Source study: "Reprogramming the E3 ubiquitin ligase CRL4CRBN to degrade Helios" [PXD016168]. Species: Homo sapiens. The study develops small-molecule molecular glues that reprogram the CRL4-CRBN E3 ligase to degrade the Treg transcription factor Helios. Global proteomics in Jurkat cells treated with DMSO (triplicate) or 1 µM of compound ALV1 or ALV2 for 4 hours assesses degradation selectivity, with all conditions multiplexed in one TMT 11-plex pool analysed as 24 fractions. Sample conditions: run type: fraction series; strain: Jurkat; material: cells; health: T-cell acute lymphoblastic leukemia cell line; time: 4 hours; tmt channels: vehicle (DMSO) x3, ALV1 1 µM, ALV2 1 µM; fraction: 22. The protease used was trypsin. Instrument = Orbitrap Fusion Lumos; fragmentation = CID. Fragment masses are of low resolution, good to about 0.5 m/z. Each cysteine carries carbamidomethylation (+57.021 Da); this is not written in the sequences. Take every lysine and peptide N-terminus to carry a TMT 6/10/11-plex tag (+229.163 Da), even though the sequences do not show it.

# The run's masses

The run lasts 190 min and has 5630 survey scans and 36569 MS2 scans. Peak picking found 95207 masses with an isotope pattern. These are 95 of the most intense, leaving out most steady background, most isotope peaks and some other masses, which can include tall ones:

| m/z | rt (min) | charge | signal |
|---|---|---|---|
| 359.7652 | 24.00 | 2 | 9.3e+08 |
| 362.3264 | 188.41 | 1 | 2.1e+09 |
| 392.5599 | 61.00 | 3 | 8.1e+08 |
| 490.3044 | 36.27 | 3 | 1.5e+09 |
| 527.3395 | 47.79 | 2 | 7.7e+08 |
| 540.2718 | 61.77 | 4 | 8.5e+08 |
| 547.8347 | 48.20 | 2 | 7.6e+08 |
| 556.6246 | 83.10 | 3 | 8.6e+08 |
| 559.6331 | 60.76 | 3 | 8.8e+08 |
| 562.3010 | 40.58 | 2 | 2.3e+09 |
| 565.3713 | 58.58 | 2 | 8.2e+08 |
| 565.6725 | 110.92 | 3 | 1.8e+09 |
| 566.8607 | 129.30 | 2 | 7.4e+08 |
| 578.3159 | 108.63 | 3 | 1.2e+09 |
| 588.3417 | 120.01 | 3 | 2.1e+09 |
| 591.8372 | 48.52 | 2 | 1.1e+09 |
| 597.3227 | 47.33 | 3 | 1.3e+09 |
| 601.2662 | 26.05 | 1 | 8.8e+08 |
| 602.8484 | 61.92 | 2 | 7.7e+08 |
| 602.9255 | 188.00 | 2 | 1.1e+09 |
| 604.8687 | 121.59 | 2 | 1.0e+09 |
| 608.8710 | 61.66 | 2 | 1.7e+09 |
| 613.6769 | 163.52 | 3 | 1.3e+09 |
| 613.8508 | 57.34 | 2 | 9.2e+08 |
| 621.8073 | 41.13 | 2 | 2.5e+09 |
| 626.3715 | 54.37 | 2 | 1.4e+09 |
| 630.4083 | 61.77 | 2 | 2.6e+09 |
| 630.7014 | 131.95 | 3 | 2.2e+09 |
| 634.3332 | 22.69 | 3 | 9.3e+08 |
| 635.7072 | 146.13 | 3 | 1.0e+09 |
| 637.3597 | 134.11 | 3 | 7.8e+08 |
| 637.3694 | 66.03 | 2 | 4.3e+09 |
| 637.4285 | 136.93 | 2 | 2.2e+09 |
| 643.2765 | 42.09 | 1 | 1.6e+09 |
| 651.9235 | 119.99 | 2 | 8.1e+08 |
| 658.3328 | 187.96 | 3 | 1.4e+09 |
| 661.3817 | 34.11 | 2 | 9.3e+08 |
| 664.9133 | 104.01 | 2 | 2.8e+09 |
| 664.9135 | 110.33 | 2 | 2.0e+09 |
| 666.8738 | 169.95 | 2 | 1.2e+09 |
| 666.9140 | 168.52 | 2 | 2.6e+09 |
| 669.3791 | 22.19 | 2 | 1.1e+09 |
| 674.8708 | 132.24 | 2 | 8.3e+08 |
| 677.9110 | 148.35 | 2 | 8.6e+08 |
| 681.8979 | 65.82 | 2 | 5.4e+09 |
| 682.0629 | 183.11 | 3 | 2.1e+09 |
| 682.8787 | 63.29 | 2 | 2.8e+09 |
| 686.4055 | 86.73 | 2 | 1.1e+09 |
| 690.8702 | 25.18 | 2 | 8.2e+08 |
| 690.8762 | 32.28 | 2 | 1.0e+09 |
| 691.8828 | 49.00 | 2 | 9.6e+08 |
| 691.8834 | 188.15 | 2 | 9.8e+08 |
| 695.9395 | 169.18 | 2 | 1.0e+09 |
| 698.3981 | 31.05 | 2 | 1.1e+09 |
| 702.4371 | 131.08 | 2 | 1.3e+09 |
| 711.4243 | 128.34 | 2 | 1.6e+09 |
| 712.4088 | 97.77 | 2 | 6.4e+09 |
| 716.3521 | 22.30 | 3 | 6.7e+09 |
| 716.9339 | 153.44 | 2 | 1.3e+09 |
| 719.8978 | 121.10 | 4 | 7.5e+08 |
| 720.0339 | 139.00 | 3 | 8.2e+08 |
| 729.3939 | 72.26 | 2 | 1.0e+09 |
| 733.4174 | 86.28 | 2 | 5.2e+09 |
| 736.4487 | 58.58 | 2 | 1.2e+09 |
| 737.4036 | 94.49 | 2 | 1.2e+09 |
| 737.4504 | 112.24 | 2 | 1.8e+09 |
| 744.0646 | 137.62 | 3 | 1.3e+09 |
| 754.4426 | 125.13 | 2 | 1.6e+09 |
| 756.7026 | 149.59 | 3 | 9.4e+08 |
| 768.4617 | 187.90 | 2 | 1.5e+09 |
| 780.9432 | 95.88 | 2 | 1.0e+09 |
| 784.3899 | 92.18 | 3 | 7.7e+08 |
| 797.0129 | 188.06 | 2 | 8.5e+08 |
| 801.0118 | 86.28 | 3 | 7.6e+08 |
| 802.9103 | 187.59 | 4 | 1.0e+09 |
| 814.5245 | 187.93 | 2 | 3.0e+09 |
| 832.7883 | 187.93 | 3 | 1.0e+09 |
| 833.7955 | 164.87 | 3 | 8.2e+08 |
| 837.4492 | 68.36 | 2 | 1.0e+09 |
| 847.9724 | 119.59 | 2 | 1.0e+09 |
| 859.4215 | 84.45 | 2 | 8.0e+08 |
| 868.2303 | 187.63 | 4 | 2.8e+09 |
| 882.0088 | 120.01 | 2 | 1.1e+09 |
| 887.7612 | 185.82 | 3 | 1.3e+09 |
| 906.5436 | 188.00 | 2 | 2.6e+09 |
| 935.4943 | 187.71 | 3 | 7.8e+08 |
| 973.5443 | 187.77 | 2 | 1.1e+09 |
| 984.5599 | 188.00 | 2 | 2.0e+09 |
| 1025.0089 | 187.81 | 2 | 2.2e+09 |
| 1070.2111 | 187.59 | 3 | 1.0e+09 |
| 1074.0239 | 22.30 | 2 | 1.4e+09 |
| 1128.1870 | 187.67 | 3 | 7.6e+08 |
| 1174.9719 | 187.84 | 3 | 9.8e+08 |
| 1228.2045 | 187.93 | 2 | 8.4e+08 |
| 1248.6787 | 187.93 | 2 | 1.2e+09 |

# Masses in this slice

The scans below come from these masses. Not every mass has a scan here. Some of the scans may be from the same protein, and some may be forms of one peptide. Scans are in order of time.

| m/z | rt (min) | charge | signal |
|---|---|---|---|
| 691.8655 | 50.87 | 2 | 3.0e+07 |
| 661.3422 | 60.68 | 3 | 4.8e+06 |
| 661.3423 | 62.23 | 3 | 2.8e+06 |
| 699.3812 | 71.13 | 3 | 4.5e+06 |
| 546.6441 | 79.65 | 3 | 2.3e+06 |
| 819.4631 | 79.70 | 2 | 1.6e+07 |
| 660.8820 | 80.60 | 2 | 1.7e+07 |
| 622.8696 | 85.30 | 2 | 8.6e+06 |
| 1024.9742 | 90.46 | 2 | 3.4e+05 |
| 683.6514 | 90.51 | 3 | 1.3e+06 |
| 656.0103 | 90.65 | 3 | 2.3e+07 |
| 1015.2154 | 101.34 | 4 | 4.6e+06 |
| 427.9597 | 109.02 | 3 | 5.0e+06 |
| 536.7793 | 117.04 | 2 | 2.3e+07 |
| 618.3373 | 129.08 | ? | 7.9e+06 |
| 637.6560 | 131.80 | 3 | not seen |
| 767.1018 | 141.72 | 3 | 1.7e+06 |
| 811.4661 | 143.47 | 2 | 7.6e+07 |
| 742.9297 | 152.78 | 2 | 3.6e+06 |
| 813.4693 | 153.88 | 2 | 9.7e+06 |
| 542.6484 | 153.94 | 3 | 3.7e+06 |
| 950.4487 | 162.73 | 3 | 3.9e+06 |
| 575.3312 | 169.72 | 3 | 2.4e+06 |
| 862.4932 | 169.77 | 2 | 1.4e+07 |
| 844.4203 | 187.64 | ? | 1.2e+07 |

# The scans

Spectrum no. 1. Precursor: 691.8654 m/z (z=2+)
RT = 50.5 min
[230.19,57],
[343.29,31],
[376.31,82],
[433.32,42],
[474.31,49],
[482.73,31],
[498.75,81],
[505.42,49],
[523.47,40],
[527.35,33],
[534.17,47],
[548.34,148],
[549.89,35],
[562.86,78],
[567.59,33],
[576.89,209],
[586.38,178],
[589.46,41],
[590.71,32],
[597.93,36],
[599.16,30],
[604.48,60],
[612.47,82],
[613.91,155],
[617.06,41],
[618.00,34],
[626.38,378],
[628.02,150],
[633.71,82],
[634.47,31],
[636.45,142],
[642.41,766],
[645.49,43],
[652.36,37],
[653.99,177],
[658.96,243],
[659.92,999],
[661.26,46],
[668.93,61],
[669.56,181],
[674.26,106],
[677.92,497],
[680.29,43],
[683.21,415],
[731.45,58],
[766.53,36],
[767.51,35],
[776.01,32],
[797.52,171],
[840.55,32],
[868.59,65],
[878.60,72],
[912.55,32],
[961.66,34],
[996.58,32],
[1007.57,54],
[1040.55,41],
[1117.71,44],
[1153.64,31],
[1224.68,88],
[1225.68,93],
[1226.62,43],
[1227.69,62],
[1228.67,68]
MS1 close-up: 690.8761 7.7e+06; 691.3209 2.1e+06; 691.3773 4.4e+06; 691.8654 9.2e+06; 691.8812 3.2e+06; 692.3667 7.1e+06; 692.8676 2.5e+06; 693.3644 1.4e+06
Matches:
- ETEAAM[+15.9949]EK	30%
- something unlisted	70%
Protein: Protein RIC-3 (RIC3, Q7Z5B4), if the peptide is right
Annotated peaks: 376.31 -> y1; 505.42 -> y2; 652.36 -> y3; 589.46 -> b3; 731.45 -> b5; 878.60 -> b6; 642.41 -> b4-H2O; 683.21 -> parent-H2O++

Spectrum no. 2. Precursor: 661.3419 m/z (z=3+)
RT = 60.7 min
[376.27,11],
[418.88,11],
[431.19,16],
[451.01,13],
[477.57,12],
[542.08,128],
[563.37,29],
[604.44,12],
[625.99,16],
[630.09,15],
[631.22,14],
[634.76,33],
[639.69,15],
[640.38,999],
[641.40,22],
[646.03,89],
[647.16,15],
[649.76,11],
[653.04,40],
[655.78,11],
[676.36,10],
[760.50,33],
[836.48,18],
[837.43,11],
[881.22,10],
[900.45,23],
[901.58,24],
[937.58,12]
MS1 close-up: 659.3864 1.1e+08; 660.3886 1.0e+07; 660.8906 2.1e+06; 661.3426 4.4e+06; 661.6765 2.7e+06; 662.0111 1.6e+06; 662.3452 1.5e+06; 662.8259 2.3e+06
Matches:
- GGRPNELEPPM[+15.9949]PTWR	60%
- something unlisted	40%
Protein: Protein FAM98C (FAM98C, Q17RN3), if the peptide is right
Annotated peaks: 900.45 -> y7; 542.08 -> b8++

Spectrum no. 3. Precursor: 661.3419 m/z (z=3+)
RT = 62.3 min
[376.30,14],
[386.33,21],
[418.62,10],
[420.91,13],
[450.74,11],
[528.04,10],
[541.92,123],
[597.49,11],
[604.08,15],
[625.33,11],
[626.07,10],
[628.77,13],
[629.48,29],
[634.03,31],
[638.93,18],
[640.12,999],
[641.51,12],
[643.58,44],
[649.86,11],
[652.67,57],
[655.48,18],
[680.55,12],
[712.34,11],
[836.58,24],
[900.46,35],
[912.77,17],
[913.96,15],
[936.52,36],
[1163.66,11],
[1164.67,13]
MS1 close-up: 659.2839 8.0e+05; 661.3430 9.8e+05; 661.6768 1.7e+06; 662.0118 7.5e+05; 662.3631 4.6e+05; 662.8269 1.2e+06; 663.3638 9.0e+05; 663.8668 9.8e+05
Matches:
- GGRPNELEPPM[+15.9949]PTWR	90%
Protein: Protein FAM98C (FAM98C, Q17RN3)
Annotated peaks: 900.46 -> y7; 541.92 -> b8++; 936.52 -> b7-NH3

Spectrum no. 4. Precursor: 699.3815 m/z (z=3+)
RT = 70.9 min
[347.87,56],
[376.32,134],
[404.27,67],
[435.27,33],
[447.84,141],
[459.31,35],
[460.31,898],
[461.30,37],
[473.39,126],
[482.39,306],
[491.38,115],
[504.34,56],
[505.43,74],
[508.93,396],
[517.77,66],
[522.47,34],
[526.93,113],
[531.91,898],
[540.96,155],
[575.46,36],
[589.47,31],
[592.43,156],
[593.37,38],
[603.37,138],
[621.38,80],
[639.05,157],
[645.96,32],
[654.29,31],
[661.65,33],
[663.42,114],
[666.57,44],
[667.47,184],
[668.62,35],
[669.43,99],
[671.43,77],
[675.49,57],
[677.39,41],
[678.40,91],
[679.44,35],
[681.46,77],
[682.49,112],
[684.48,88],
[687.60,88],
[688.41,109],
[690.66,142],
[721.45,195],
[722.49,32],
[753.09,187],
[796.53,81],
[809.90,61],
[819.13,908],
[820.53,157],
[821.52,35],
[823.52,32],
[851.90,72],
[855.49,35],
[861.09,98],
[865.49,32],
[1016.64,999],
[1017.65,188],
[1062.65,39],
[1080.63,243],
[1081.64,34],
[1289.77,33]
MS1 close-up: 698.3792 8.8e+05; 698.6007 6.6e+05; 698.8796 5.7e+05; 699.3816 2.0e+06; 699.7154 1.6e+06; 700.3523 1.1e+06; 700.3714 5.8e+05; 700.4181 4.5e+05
Matches:
- DDPHLSSVPVVESEK	99%
Protein: Spliceosome-associated protein CWC27 homolog (CWC27, Q6UX04)
Annotated peaks: 376.32 -> y1; 505.43 -> y2; 592.43 -> y3; 721.45 -> y4; 820.53 -> y5; 1016.64 -> y7; 508.93 -> y7++; 1289.77 -> y10; 819.13 -> y13++; 460.31 -> b2; 347.87 -> b4++; 404.27 -> b5++; 447.84 -> b6++; 491.38 -> b7++; 1080.63 -> b8; 540.96 -> b8++; 589.47 -> b9++; 639.05 -> b10++; 688.41 -> b11++; 753.09 -> b12++; 796.53 -> b13++; 861.09 -> b14++; 575.46 -> y3-NH3; 482.39 -> b7-H2O++; 1062.65 -> b8-H2O; 531.91 -> b8-H2O++; 461.30 -> b2 isotope; 593.37 -> y3 isotope; 722.49 -> y4 isotope; 821.52 -> y5 isotope; 1017.65 -> y7 isotope; 1081.64 -> b8 isotope

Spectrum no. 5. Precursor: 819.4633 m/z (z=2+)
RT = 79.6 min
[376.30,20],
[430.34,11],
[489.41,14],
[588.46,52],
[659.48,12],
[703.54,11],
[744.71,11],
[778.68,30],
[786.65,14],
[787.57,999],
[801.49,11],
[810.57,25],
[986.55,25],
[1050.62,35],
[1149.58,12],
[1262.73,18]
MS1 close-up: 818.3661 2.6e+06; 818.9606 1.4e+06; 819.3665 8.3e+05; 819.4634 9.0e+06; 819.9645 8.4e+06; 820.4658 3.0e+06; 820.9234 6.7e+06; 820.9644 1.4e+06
Matches:
- SLTQM[+15.9949]EDVLK	90%
Protein: Protein Mis18-alpha (MIS18A, Q9NYP9)
Annotated peaks: 376.30 -> y1; 489.41 -> y2; 588.46 -> y3; 703.54 -> y4; 430.34 -> b2; 659.48 -> b4; 1050.62 -> b7; 1149.58 -> b8; 1262.73 -> b9; 810.57 -> parent-H2O++

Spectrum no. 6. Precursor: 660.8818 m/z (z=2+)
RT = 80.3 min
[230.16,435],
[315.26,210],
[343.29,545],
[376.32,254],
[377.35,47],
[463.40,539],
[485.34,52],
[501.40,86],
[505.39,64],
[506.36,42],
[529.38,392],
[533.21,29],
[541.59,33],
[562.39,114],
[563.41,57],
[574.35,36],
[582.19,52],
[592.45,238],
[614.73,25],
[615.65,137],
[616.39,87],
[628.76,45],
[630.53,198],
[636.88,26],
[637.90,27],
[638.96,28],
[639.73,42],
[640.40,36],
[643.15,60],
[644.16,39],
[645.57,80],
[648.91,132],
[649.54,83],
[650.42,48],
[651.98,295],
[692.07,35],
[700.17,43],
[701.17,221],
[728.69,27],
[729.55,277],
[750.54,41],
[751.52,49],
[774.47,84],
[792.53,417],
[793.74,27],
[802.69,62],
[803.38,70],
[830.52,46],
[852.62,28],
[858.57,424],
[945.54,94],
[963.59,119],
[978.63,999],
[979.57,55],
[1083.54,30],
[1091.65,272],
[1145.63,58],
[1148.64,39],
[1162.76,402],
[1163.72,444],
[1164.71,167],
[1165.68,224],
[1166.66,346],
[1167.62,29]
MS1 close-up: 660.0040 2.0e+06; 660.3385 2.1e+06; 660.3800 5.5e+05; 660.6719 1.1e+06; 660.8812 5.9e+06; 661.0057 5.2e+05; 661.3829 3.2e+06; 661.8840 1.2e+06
Matches:
- LWEAESK	90%
Protein: Protein Mis18-alpha (MIS18A, Q9NYP9)
Annotated peaks: 376.32 -> y1; 463.40 -> y2; 592.45 -> y3; 792.53 -> y5; 978.63 -> y6; 343.29 -> b1; 529.38 -> b2; 729.55 -> b4; 858.57 -> b5; 945.54 -> b6; 574.35 -> y3-H2O; 774.47 -> y5-H2O; 640.40 -> b3-H2O; 315.26 -> a1; 501.40 -> a2; 630.53 -> a3; 830.52 -> a5; 651.98 -> parent-H2O++; 377.35 -> y1 isotope; 979.57 -> y6 isotope

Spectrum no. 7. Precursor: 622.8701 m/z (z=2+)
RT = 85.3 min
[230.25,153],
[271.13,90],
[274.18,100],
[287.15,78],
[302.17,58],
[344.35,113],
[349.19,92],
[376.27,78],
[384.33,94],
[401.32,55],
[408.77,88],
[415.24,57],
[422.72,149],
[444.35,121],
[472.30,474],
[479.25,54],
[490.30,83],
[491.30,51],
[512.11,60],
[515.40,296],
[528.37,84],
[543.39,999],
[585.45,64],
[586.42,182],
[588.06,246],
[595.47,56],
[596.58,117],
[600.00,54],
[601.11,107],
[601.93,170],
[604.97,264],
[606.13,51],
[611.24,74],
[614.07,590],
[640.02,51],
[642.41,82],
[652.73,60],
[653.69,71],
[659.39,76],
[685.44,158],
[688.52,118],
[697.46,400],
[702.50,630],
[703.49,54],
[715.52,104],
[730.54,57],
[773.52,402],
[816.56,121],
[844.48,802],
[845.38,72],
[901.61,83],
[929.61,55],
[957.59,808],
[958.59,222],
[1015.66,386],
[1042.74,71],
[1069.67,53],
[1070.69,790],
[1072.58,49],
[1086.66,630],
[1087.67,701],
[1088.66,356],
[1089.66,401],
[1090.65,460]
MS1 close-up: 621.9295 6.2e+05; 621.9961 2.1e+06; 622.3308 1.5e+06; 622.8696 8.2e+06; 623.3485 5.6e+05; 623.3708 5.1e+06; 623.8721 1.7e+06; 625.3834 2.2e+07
Matches:
- GGQAPGFLLR	99%
Protein: Chromodomain-helicase-DNA-binding protein 1-like (CHD1L, Q86WJ1)
Annotated peaks: 401.32 -> y3; 702.50 -> y6; 773.52 -> y7; 901.61 -> y8; 958.59 -> y9; 287.15 -> b1; 344.35 -> b2; 472.30 -> b3; 543.39 -> b4; 697.46 -> b6; 844.48 -> b7; 957.59 -> b8; 1070.69 -> b9; 271.13 -> y2-NH3; 384.33 -> y3-NH3; 685.44 -> y6-NH3; 444.35 -> a3; 515.40 -> a4; 929.61 -> a8; 1042.74 -> a9; 614.07 -> parent-H2O++; 703.49 -> y6 isotope; 845.38 -> b7 isotope

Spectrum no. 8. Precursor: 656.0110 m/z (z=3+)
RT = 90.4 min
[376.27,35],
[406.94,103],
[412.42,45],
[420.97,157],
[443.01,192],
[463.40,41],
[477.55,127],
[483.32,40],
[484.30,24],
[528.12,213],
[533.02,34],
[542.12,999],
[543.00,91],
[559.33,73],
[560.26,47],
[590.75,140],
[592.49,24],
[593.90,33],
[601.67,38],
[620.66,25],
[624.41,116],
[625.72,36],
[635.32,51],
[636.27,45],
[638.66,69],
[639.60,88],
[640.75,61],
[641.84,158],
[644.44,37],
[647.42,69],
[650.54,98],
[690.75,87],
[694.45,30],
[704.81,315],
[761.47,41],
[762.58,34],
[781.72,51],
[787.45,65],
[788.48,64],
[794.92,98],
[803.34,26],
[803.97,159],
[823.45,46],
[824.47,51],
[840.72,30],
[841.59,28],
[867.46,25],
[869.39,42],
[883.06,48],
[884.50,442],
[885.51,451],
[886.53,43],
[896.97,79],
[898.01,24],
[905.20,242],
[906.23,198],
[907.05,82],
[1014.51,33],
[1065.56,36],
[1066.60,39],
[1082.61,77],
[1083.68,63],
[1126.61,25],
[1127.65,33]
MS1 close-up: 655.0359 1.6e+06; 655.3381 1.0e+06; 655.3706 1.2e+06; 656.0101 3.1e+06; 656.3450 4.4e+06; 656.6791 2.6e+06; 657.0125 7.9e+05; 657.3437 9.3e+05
Matches:
- GGRPNELEPPMPTWR	99%
Protein: Protein FAM98C (FAM98C, Q17RN3)
Annotated peaks: 559.33 -> y4; 787.45 -> y6; 884.50 -> y7; 443.01 -> y7++; 1126.61 -> y9; 420.97 -> b6++; 477.55 -> b7++; 1082.61 -> b8; 542.12 -> b8++; 590.75 -> b9++; 704.81 -> b11++; 483.32 -> b3-NH3; 694.45 -> b5-NH3; 823.45 -> b6-NH3; 1083.68 -> b8 isotope

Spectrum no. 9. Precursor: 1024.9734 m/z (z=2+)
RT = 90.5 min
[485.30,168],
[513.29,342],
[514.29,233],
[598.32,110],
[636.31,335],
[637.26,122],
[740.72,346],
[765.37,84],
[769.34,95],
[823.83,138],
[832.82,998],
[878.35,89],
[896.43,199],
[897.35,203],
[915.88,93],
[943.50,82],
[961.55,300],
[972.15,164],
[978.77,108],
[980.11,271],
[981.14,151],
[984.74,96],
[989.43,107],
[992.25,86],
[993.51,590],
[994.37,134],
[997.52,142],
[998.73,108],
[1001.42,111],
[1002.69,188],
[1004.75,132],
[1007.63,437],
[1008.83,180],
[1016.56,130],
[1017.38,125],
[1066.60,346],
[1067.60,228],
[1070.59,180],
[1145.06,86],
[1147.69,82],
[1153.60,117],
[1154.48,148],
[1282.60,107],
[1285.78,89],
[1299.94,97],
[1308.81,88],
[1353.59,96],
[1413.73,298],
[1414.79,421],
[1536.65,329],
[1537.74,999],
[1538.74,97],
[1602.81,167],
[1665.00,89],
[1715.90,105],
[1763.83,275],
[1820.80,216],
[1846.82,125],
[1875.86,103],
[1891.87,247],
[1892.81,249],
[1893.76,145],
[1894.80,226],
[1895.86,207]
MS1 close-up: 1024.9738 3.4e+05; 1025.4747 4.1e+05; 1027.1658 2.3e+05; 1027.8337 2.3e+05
Matches:
- GPEPSAQEQMEGMLCR	90%
Protein: Spectrin beta chain, non-erythrocytic 2 (SPTBN2, O15020)
Annotated peaks: 636.31 -> y5; 765.37 -> y6; 1536.65 -> y13; 513.29 -> b3; 1153.60 -> b9; 1413.73 -> b11; 485.30 -> a3; 997.52 -> a8; 1846.82 -> a15; 878.35 -> y7-H2O or b7-H2O; 896.43 -> y7 or b7; 637.26 -> y5 isotope

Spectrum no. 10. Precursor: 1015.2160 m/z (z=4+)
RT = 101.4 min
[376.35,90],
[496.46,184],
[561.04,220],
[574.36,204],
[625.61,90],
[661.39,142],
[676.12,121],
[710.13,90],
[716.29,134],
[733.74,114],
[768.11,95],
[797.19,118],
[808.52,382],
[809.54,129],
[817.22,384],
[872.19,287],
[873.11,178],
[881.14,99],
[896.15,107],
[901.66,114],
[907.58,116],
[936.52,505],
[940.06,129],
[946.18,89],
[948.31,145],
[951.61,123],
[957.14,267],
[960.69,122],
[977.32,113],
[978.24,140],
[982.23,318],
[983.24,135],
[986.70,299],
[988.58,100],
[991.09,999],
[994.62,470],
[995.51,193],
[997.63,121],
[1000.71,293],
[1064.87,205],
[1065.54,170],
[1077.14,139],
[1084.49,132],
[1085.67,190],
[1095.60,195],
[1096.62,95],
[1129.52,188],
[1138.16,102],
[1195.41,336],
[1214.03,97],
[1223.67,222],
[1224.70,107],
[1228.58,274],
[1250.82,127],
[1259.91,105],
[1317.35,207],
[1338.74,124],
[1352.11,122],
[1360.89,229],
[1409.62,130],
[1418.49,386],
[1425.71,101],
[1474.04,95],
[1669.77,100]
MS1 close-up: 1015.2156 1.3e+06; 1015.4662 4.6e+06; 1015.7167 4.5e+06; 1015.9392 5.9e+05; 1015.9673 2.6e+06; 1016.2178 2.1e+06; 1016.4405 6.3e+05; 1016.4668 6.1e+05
Matches:
- STGVSFWTQDSDENEQEQQS[+79.9663]DTEEGSNKK	80%
- STGVSFWTQDSDENEQEQQSDT[+79.9663]EEGSNKK	10%
Protein: Protein phosphatase 1 regulatory subunit 12A (PPP1R12A, O14974)
Annotated peaks under the best match: 376.35 -> y1; 496.46 -> y5++; 561.04 -> y6++; 625.61 -> y7++; 676.12 -> y8++; 817.22 -> y10++; 881.14 -> y11++; 716.29 -> y14+++; 1138.16 -> y15++; 797.19 -> y16+++; 1259.91 -> y17++; 1317.35 -> y18++; 1360.89 -> y19++; 907.58 -> y19+++; 1418.49 -> y20++; 988.58 -> y21+++; 1084.49 -> y23+++; 574.36 -> b4; 661.39 -> b5; 808.52 -> b6; 994.62 -> b7; 1095.60 -> b8; 1223.67 -> b9; 1338.74 -> b10; 1425.71 -> b11; 1669.77 -> b13; 957.14 -> b15++; 1085.67 -> b17++; 1214.03 -> b19++; 768.11 -> y10-H3PO4++; 896.15 -> y12-H3PO4++; 960.69 -> y13-H3PO4++; 1195.41 -> y16++ or y26+++; 991.09 -> parent-H3PO4++++; 809.54 -> b6 isotope; 995.51 -> b7 isotope; 1096.62 -> b8 isotope; 1224.70 -> b9 isotope

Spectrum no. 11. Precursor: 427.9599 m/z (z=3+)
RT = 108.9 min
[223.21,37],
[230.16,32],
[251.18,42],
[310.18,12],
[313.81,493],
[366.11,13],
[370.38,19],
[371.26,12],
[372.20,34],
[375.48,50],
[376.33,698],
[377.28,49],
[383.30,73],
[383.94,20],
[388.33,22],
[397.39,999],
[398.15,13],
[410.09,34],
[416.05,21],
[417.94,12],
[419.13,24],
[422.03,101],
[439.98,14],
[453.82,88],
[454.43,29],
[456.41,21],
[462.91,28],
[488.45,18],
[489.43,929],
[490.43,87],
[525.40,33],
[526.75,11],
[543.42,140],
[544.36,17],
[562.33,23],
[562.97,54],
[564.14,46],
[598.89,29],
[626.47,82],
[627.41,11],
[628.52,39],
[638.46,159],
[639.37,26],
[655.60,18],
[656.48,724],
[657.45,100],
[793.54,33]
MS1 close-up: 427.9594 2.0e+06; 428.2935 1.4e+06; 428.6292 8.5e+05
Matches:
- LISIHIK	90%
Protein: Stalled ribosome sensor GCN1 (GCN1, Q92616) (or a close relative)
Annotated peaks: 376.33 -> y1; 489.43 -> y2; 626.47 -> y3; 313.81 -> y3++; 456.41 -> b2; 543.42 -> b3; 656.48 -> b4; 793.54 -> b5; 397.39 -> b5++; 453.82 -> b6++; 525.40 -> b3-H2O; 638.46 -> b4-H2O; 388.33 -> b5-H2O++; 422.03 -> parent-H2O+++; 377.28 -> y1 isotope; 490.43 -> y2 isotope; 544.36 -> b3 isotope; 627.41 -> y3 isotope; 639.37 -> b4-H2O isotope; 657.45 -> b4 isotope

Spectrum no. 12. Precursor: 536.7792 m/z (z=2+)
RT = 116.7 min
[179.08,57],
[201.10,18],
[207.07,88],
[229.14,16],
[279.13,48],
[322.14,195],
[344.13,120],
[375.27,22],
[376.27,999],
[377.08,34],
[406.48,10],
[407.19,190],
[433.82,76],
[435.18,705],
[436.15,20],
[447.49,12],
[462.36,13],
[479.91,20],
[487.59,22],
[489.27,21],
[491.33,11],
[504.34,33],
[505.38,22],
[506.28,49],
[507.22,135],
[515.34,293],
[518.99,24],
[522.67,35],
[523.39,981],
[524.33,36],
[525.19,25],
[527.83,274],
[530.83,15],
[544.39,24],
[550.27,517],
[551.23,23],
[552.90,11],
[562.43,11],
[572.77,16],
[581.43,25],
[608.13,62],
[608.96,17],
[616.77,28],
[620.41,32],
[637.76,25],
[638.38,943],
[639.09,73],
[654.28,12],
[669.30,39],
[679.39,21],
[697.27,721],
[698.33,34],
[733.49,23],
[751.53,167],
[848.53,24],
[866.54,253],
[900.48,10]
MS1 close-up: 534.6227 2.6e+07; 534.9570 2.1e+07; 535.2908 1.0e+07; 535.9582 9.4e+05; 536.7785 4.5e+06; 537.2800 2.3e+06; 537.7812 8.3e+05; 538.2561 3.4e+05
Matches:
- GM[+15.9949]GFLM[+15.9949]R	80%
- something unlisted	20%
Protein: Stalled ribosome sensor GCN1 (GCN1, Q92616), if the peptide is right
Annotated peaks: 322.14 -> y2; 435.18 -> y3; 638.38 -> b4; 751.53 -> b5; 620.41 -> b4-H2O; 733.49 -> b5-H2O; 527.83 -> parent-H2O++; 436.15 -> y3 isotope

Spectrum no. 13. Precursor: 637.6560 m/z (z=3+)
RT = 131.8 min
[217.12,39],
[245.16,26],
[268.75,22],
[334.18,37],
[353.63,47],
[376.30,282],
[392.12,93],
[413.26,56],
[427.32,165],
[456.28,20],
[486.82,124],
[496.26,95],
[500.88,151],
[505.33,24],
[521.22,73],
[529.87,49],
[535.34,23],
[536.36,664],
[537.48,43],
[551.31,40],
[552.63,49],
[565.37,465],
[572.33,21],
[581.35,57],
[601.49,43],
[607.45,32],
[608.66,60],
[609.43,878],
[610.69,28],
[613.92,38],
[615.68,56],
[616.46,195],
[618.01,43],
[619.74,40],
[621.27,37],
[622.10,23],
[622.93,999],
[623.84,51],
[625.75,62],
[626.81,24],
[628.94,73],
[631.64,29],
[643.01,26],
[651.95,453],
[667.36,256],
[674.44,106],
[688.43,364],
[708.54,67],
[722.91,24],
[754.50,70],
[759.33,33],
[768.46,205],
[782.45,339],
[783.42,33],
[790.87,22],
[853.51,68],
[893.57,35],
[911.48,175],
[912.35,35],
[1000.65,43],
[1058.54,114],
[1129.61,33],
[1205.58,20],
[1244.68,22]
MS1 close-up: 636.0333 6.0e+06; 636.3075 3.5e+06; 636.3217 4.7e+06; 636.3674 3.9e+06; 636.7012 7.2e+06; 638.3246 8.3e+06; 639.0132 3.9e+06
Matches:
- EHIPFFEDMCK	99%
Protein: Serine incorporator 5 (SERINC5, Q86VE9)
Annotated peaks: 376.30 -> y1; 536.36 -> y2; 268.75 -> y2++; 667.36 -> y3; 782.45 -> y4; 392.12 -> y4++; 911.48 -> y5; 1058.54 -> y6; 529.87 -> y6++; 1205.58 -> y7; 651.95 -> y8++; 708.54 -> y9++; 496.26 -> b2; 609.43 -> b3; 853.51 -> b5; 427.32 -> b5++; 1000.65 -> b6; 500.88 -> b6++; 1129.61 -> b7; 565.37 -> b7++; 1244.68 -> b8; 622.93 -> b8++; 581.35 -> a3; 688.43 -> b9++ or b4-H2O; 537.48 -> y2 isotope; 783.42 -> y4 isotope; 912.35 -> y5 isotope

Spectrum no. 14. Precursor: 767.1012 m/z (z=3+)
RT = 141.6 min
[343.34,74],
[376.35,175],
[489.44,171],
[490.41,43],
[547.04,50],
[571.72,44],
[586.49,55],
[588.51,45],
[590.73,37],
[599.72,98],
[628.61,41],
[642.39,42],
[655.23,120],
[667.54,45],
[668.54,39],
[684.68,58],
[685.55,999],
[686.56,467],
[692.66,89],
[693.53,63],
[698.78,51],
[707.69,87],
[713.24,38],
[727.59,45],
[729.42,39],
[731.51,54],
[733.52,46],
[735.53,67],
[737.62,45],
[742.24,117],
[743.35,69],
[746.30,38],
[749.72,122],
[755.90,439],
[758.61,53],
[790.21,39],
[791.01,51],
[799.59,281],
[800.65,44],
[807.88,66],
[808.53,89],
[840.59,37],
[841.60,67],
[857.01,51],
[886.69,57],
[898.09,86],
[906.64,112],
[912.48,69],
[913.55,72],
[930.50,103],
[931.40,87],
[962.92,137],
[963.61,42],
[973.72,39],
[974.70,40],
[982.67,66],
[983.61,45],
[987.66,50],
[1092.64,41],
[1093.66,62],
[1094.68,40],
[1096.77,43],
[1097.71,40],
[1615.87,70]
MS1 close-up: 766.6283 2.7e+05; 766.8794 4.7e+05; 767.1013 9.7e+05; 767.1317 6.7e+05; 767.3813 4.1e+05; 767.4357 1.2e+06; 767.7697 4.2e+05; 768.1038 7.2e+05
Matches:
- DQIVPSLNTESSNPVLK	99%
Protein: Unconventional myosin-IXa (MYO9A, B2RTY4)
Annotated peaks: 376.35 -> y1; 489.44 -> y2; 588.51 -> y3; 685.55 -> y4; 799.59 -> y5; 886.69 -> y6; 973.72 -> y7; 586.49 -> b3; 982.67 -> b7; 1096.77 -> b8; 599.72 -> b9++; 962.92 -> b16++; 655.23 -> b10-H2O++; 742.24 -> b12-H2O++; 841.60 -> a6; 707.69 -> b11++ or y11-NH3++; 490.41 -> y2 isotope; 686.56 -> y4 isotope; 800.65 -> y5 isotope; 983.61 -> b7 isotope

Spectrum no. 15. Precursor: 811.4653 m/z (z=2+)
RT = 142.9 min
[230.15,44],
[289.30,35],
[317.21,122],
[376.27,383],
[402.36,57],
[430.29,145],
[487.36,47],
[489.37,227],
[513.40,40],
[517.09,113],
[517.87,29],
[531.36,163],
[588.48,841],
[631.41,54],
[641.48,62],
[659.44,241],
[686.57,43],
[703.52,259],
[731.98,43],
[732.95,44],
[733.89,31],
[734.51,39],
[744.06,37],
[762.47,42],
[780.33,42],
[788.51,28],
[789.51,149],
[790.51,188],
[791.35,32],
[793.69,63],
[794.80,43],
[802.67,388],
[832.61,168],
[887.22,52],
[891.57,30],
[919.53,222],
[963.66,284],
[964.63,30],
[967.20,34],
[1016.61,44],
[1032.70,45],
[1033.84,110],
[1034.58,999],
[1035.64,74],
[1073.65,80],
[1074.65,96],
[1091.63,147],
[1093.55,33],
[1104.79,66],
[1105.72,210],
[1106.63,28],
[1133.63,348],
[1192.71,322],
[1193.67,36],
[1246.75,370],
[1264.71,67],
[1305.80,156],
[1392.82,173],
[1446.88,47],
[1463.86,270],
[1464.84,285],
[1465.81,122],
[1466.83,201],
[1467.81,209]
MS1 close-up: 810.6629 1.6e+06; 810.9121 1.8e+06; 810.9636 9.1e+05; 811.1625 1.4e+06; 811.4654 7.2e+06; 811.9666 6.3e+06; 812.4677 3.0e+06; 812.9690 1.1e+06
Compared with scan 5, this peptide measures about 16.00 Da lighter. Shared peaks include that scan's b2, b4, y1, y2, y3 and y4. Shifted by that mass: scan 5's b7 to 1034.58, b8 to 1133.63, b9 to 1246.75.
Matches:
- SLTQMEDVLK	99%
Protein: Protein Mis18-alpha (MIS18A, Q9NYP9)
Annotated peaks: 376.27 -> y1; 489.37 -> y2; 588.48 -> y3; 703.52 -> y4; 832.61 -> y5; 963.66 -> y6; 1091.63 -> y7; 1192.71 -> y8; 1305.80 -> y9; 317.21 -> b1; 430.29 -> b2; 531.36 -> b3; 659.44 -> b4; 790.51 -> b5; 919.53 -> b6; 1034.58 -> b7; 1133.63 -> b8; 1246.75 -> b9; 686.57 -> y4-NH3; 1073.65 -> y7-H2O; 1074.65 -> y7-NH3; 513.40 -> b3-H2O; 641.48 -> b4-H2O; 1016.61 -> b7-H2O; 289.30 -> a1; 402.36 -> a2; 631.41 -> a4; 762.47 -> a5; 891.57 -> a6; 802.67 -> parent-H2O++; 791.35 -> b5 isotope; 964.63 -> y6 isotope; 1035.64 -> b7 isotope; 1193.67 -> y8 isotope

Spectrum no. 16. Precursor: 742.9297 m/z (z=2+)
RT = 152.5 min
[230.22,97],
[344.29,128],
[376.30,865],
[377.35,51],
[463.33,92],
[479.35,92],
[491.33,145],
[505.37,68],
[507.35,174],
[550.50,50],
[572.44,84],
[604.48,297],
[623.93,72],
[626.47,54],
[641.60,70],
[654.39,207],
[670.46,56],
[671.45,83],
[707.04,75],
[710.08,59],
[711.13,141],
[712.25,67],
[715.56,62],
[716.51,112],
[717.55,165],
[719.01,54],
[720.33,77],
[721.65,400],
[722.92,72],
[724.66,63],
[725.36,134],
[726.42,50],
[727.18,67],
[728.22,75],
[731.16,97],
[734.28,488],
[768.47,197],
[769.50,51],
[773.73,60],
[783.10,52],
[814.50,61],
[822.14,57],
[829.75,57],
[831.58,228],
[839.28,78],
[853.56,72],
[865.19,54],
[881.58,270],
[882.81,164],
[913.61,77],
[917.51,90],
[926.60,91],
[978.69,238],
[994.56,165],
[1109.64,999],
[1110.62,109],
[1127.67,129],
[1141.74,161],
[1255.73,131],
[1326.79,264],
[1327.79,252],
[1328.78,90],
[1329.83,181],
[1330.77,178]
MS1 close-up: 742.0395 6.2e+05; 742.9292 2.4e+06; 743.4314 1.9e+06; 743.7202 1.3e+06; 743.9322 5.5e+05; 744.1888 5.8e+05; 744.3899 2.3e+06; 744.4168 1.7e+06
Matches:
- NYFNILDK	99%
Protein: F-box only protein 25 (FBXO25, Q8TCJ0)
Annotated peaks: 376.30 -> y1; 491.33 -> y2; 604.48 -> y3; 717.55 -> y4; 831.58 -> y5; 978.69 -> y6; 1141.74 -> y7; 344.29 -> b1; 507.35 -> b2; 654.39 -> b3; 768.47 -> b4; 881.58 -> b5; 994.56 -> b6; 1109.64 -> b7; 814.50 -> y5-NH3; 479.35 -> a2; 626.47 -> a3; 853.56 -> a5; 734.28 -> parent-H2O++; 377.35 -> y1 isotope; 769.50 -> b4 isotope; 1110.62 -> b7 isotope

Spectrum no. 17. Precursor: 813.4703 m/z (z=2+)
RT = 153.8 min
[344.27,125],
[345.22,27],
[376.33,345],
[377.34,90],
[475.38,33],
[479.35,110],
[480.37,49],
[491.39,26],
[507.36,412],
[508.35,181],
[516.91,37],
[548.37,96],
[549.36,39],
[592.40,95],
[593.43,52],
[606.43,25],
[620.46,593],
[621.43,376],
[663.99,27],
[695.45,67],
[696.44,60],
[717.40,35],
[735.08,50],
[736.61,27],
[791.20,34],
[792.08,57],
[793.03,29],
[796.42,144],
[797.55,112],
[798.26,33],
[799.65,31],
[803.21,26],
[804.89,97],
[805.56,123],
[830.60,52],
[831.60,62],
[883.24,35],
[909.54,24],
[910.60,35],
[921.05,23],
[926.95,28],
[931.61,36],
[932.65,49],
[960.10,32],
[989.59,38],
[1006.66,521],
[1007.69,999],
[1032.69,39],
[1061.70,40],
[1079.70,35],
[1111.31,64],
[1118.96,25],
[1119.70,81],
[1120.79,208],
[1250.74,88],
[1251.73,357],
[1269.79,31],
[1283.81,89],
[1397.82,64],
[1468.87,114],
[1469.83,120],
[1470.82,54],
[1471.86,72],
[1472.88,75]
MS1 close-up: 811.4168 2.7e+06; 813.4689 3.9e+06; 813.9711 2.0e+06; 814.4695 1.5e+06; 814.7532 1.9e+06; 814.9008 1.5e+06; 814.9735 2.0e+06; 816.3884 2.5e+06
Matches:
- NYLPITFGDK	99%
Protein: Stalled ribosome sensor GCN1 (GCN1, Q92616)
Annotated peaks: 376.33 -> y1; 491.39 -> y2; 548.37 -> y3; 695.45 -> y4; 796.42 -> y5; 909.54 -> y6; 1006.66 -> y7; 1119.70 -> y8; 344.27 -> b1; 507.36 -> b2; 620.46 -> b3; 717.40 -> b4; 830.60 -> b5; 931.61 -> b6; 1250.74 -> b9; 989.59 -> y7-NH3; 1061.70 -> b7-NH3; 479.35 -> a2; 592.40 -> a3; 377.34 -> y1 isotope; 508.35 -> b2 isotope; 549.36 -> y3 isotope

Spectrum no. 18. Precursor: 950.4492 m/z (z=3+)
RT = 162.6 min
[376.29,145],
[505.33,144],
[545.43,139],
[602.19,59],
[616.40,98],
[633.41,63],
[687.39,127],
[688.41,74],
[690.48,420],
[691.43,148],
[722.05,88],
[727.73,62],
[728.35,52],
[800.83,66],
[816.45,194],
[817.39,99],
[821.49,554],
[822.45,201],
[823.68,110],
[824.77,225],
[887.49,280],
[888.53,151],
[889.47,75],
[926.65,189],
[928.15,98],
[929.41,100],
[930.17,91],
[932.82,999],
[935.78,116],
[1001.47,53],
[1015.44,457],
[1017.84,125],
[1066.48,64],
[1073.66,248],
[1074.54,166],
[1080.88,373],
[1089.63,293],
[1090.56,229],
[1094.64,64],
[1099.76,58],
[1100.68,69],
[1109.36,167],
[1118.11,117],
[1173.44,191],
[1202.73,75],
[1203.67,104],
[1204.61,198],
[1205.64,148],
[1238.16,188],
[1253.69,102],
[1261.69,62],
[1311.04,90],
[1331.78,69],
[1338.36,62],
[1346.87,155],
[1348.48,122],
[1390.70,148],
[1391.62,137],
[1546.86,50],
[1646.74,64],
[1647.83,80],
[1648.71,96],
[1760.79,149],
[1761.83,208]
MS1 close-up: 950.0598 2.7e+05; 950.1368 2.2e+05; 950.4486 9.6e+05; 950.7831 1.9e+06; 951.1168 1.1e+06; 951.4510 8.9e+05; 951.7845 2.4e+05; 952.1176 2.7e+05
Matches:
- DAAEAEAWMGEQELHMMGQEK	99%
Protein: Spectrin beta chain, non-erythrocytic 2 (SPTBN2, O15020)
Annotated peaks: 376.29 -> y1; 505.33 -> y2; 633.41 -> y3; 690.48 -> y4; 821.49 -> y5; 1089.63 -> y7; 545.43 -> y7++; 1202.73 -> y8; 1331.78 -> y9; 1017.84 -> y15++; 616.40 -> b4; 687.39 -> b5; 816.45 -> b6; 887.49 -> b7; 1073.66 -> b8; 1204.61 -> b9; 1261.69 -> b10; 1390.70 -> b11; 1647.83 -> b13; 824.77 -> b13++; 1760.79 -> b14; 1015.44 -> b16++; 1080.88 -> b17++; 688.41 -> b5 isotope; 691.43 -> y4 isotope; 817.39 -> b6 isotope; 822.45 -> y5 isotope; 888.53 -> b7 isotope; 1074.54 -> b8 isotope; 1090.56 -> y7 isotope; 1205.64 -> b9 isotope; 1391.62 -> b11 isotope; 1648.71 -> b13 isotope

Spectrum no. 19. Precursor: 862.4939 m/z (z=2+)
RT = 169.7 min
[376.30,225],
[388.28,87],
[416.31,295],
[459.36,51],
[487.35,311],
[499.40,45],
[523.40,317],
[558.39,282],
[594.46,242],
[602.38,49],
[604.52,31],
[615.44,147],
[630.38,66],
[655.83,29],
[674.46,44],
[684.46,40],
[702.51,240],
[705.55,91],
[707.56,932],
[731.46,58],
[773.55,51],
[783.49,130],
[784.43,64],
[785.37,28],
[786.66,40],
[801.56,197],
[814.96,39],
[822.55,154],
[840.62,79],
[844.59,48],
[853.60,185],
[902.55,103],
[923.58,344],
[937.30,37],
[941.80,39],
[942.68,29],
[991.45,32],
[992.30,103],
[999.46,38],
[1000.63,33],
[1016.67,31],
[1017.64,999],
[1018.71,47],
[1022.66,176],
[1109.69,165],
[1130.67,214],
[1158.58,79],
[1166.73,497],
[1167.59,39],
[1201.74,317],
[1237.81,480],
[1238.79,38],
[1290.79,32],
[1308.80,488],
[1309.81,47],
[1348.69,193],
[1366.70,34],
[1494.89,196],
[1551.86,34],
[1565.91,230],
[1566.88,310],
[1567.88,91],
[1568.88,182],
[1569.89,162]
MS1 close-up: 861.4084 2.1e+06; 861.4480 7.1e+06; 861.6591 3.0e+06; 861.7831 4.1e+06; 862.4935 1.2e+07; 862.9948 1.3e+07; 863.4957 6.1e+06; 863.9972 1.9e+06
Matches:
- WAAGSVTDLAFK	99%
Protein: Histone deacetylase 7 (HDAC7, Q8WUI4)
Annotated peaks: 376.30 -> y1; 523.40 -> y2; 594.46 -> y3; 707.56 -> y4; 822.55 -> y5; 923.58 -> y6; 1022.66 -> y7; 1109.69 -> y8; 1166.73 -> y9; 1237.81 -> y10; 1308.80 -> y11; 416.31 -> b1; 487.35 -> b2; 558.39 -> b3; 615.44 -> b4; 702.51 -> b5; 801.56 -> b6; 902.55 -> b7; 1017.64 -> b8; 1130.67 -> b9; 1201.74 -> b10; 1348.69 -> b11; 1290.79 -> y11-H2O; 684.46 -> b5-H2O; 783.49 -> b6-H2O; 999.46 -> b8-H2O; 388.28 -> a1; 459.36 -> a2; 674.46 -> a5; 773.55 -> a6; 853.60 -> parent-H2O++; 784.43 -> b6-H2O isotope; 1018.71 -> b8 isotope; 1167.59 -> y9 isotope; 1238.79 -> y10 isotope; 1309.81 -> y11 isotope

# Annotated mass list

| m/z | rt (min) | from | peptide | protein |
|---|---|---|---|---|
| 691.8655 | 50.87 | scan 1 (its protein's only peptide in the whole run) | ETEAAM[+15.9949]EK (only a guess) | RIC3, if the peptide is right (rests on one peptide) |
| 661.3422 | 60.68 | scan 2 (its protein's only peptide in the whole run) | GGRPNELEPPM[+15.9949]PTWR (uncertain) | FAM98C, if the peptide is right (rests on one peptide) |
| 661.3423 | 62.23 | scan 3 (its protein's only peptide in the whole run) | GGRPNELEPPM[+15.9949]PTWR | FAM98C (rests on one peptide) |
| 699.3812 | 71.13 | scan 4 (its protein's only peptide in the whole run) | DDPHLSSVPVVESEK | CWC27 (rests on one peptide) |
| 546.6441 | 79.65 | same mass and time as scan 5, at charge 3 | SLTQM[+15.9949]EDVLK | MIS18A |
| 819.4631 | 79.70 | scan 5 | SLTQM[+15.9949]EDVLK | MIS18A |
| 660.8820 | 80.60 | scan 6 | LWEAESK | MIS18A |
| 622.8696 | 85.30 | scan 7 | GGQAPGFLLR | CHD1L |
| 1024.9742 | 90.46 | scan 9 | GPEPSAQEQMEGMLCR | SPTBN2 |
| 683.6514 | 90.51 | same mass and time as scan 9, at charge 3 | GPEPSAQEQMEGMLCR | SPTBN2 |
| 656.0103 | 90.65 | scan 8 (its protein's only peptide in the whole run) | GGRPNELEPPMPTWR | FAM98C (rests on one peptide) |
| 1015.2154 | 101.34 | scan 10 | STGVSFWTQDSDENEQEQQS[+79.9663]DTEEGSNKK (site uncertain) | PPP1R12A |
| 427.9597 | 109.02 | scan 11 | LISIHIK | GCN1 (or a close relative) |
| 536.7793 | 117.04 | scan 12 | GM[+15.9949]GFLM[+15.9949]R (uncertain) | GCN1, if the peptide is right |
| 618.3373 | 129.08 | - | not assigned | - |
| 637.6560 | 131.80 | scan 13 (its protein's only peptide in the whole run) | EHIPFFEDMCK | SERINC5 (rests on one peptide) |
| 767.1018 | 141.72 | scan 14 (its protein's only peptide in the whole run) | DQIVPSLNTESSNPVLK | MYO9A (rests on one peptide) |
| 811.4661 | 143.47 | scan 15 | SLTQMEDVLK | MIS18A |
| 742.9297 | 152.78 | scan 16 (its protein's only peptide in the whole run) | NYFNILDK | FBXO25 (rests on one peptide) |
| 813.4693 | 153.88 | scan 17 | NYLPITFGDK | GCN1 |
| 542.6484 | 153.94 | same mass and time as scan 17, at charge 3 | NYLPITFGDK | GCN1 |
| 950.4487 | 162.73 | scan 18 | DAAEAEAWMGEQELHMMGQEK | SPTBN2 |
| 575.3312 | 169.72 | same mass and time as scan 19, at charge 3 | WAAGSVTDLAFK | HDAC7 |
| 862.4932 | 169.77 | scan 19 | WAAGSVTDLAFK | HDAC7 |
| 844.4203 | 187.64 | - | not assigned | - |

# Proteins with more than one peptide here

- Scans 5, 6 and 15: 2 peptides of Protein Mis18-alpha (MIS18A, Q9NYP9). These scans cover residues 204-213 and 219-225 of its 233 residues.
- Scans 9 and 18: 2 peptides of Spectrin beta chain, non-erythrocytic 2 (SPTBN2, O15020). These scans cover residues 1596-1616 and 2212-2227 of its 2390 residues.
- Scans 11 and 17: 2 peptides of Stalled ribosome sensor GCN1 (GCN1, Q92616). These scans cover residues 1761-1770 and 2374-2380 of its 2671 residues. 1 of the peptides could also come from a close relative. Scan 12 may belong here too.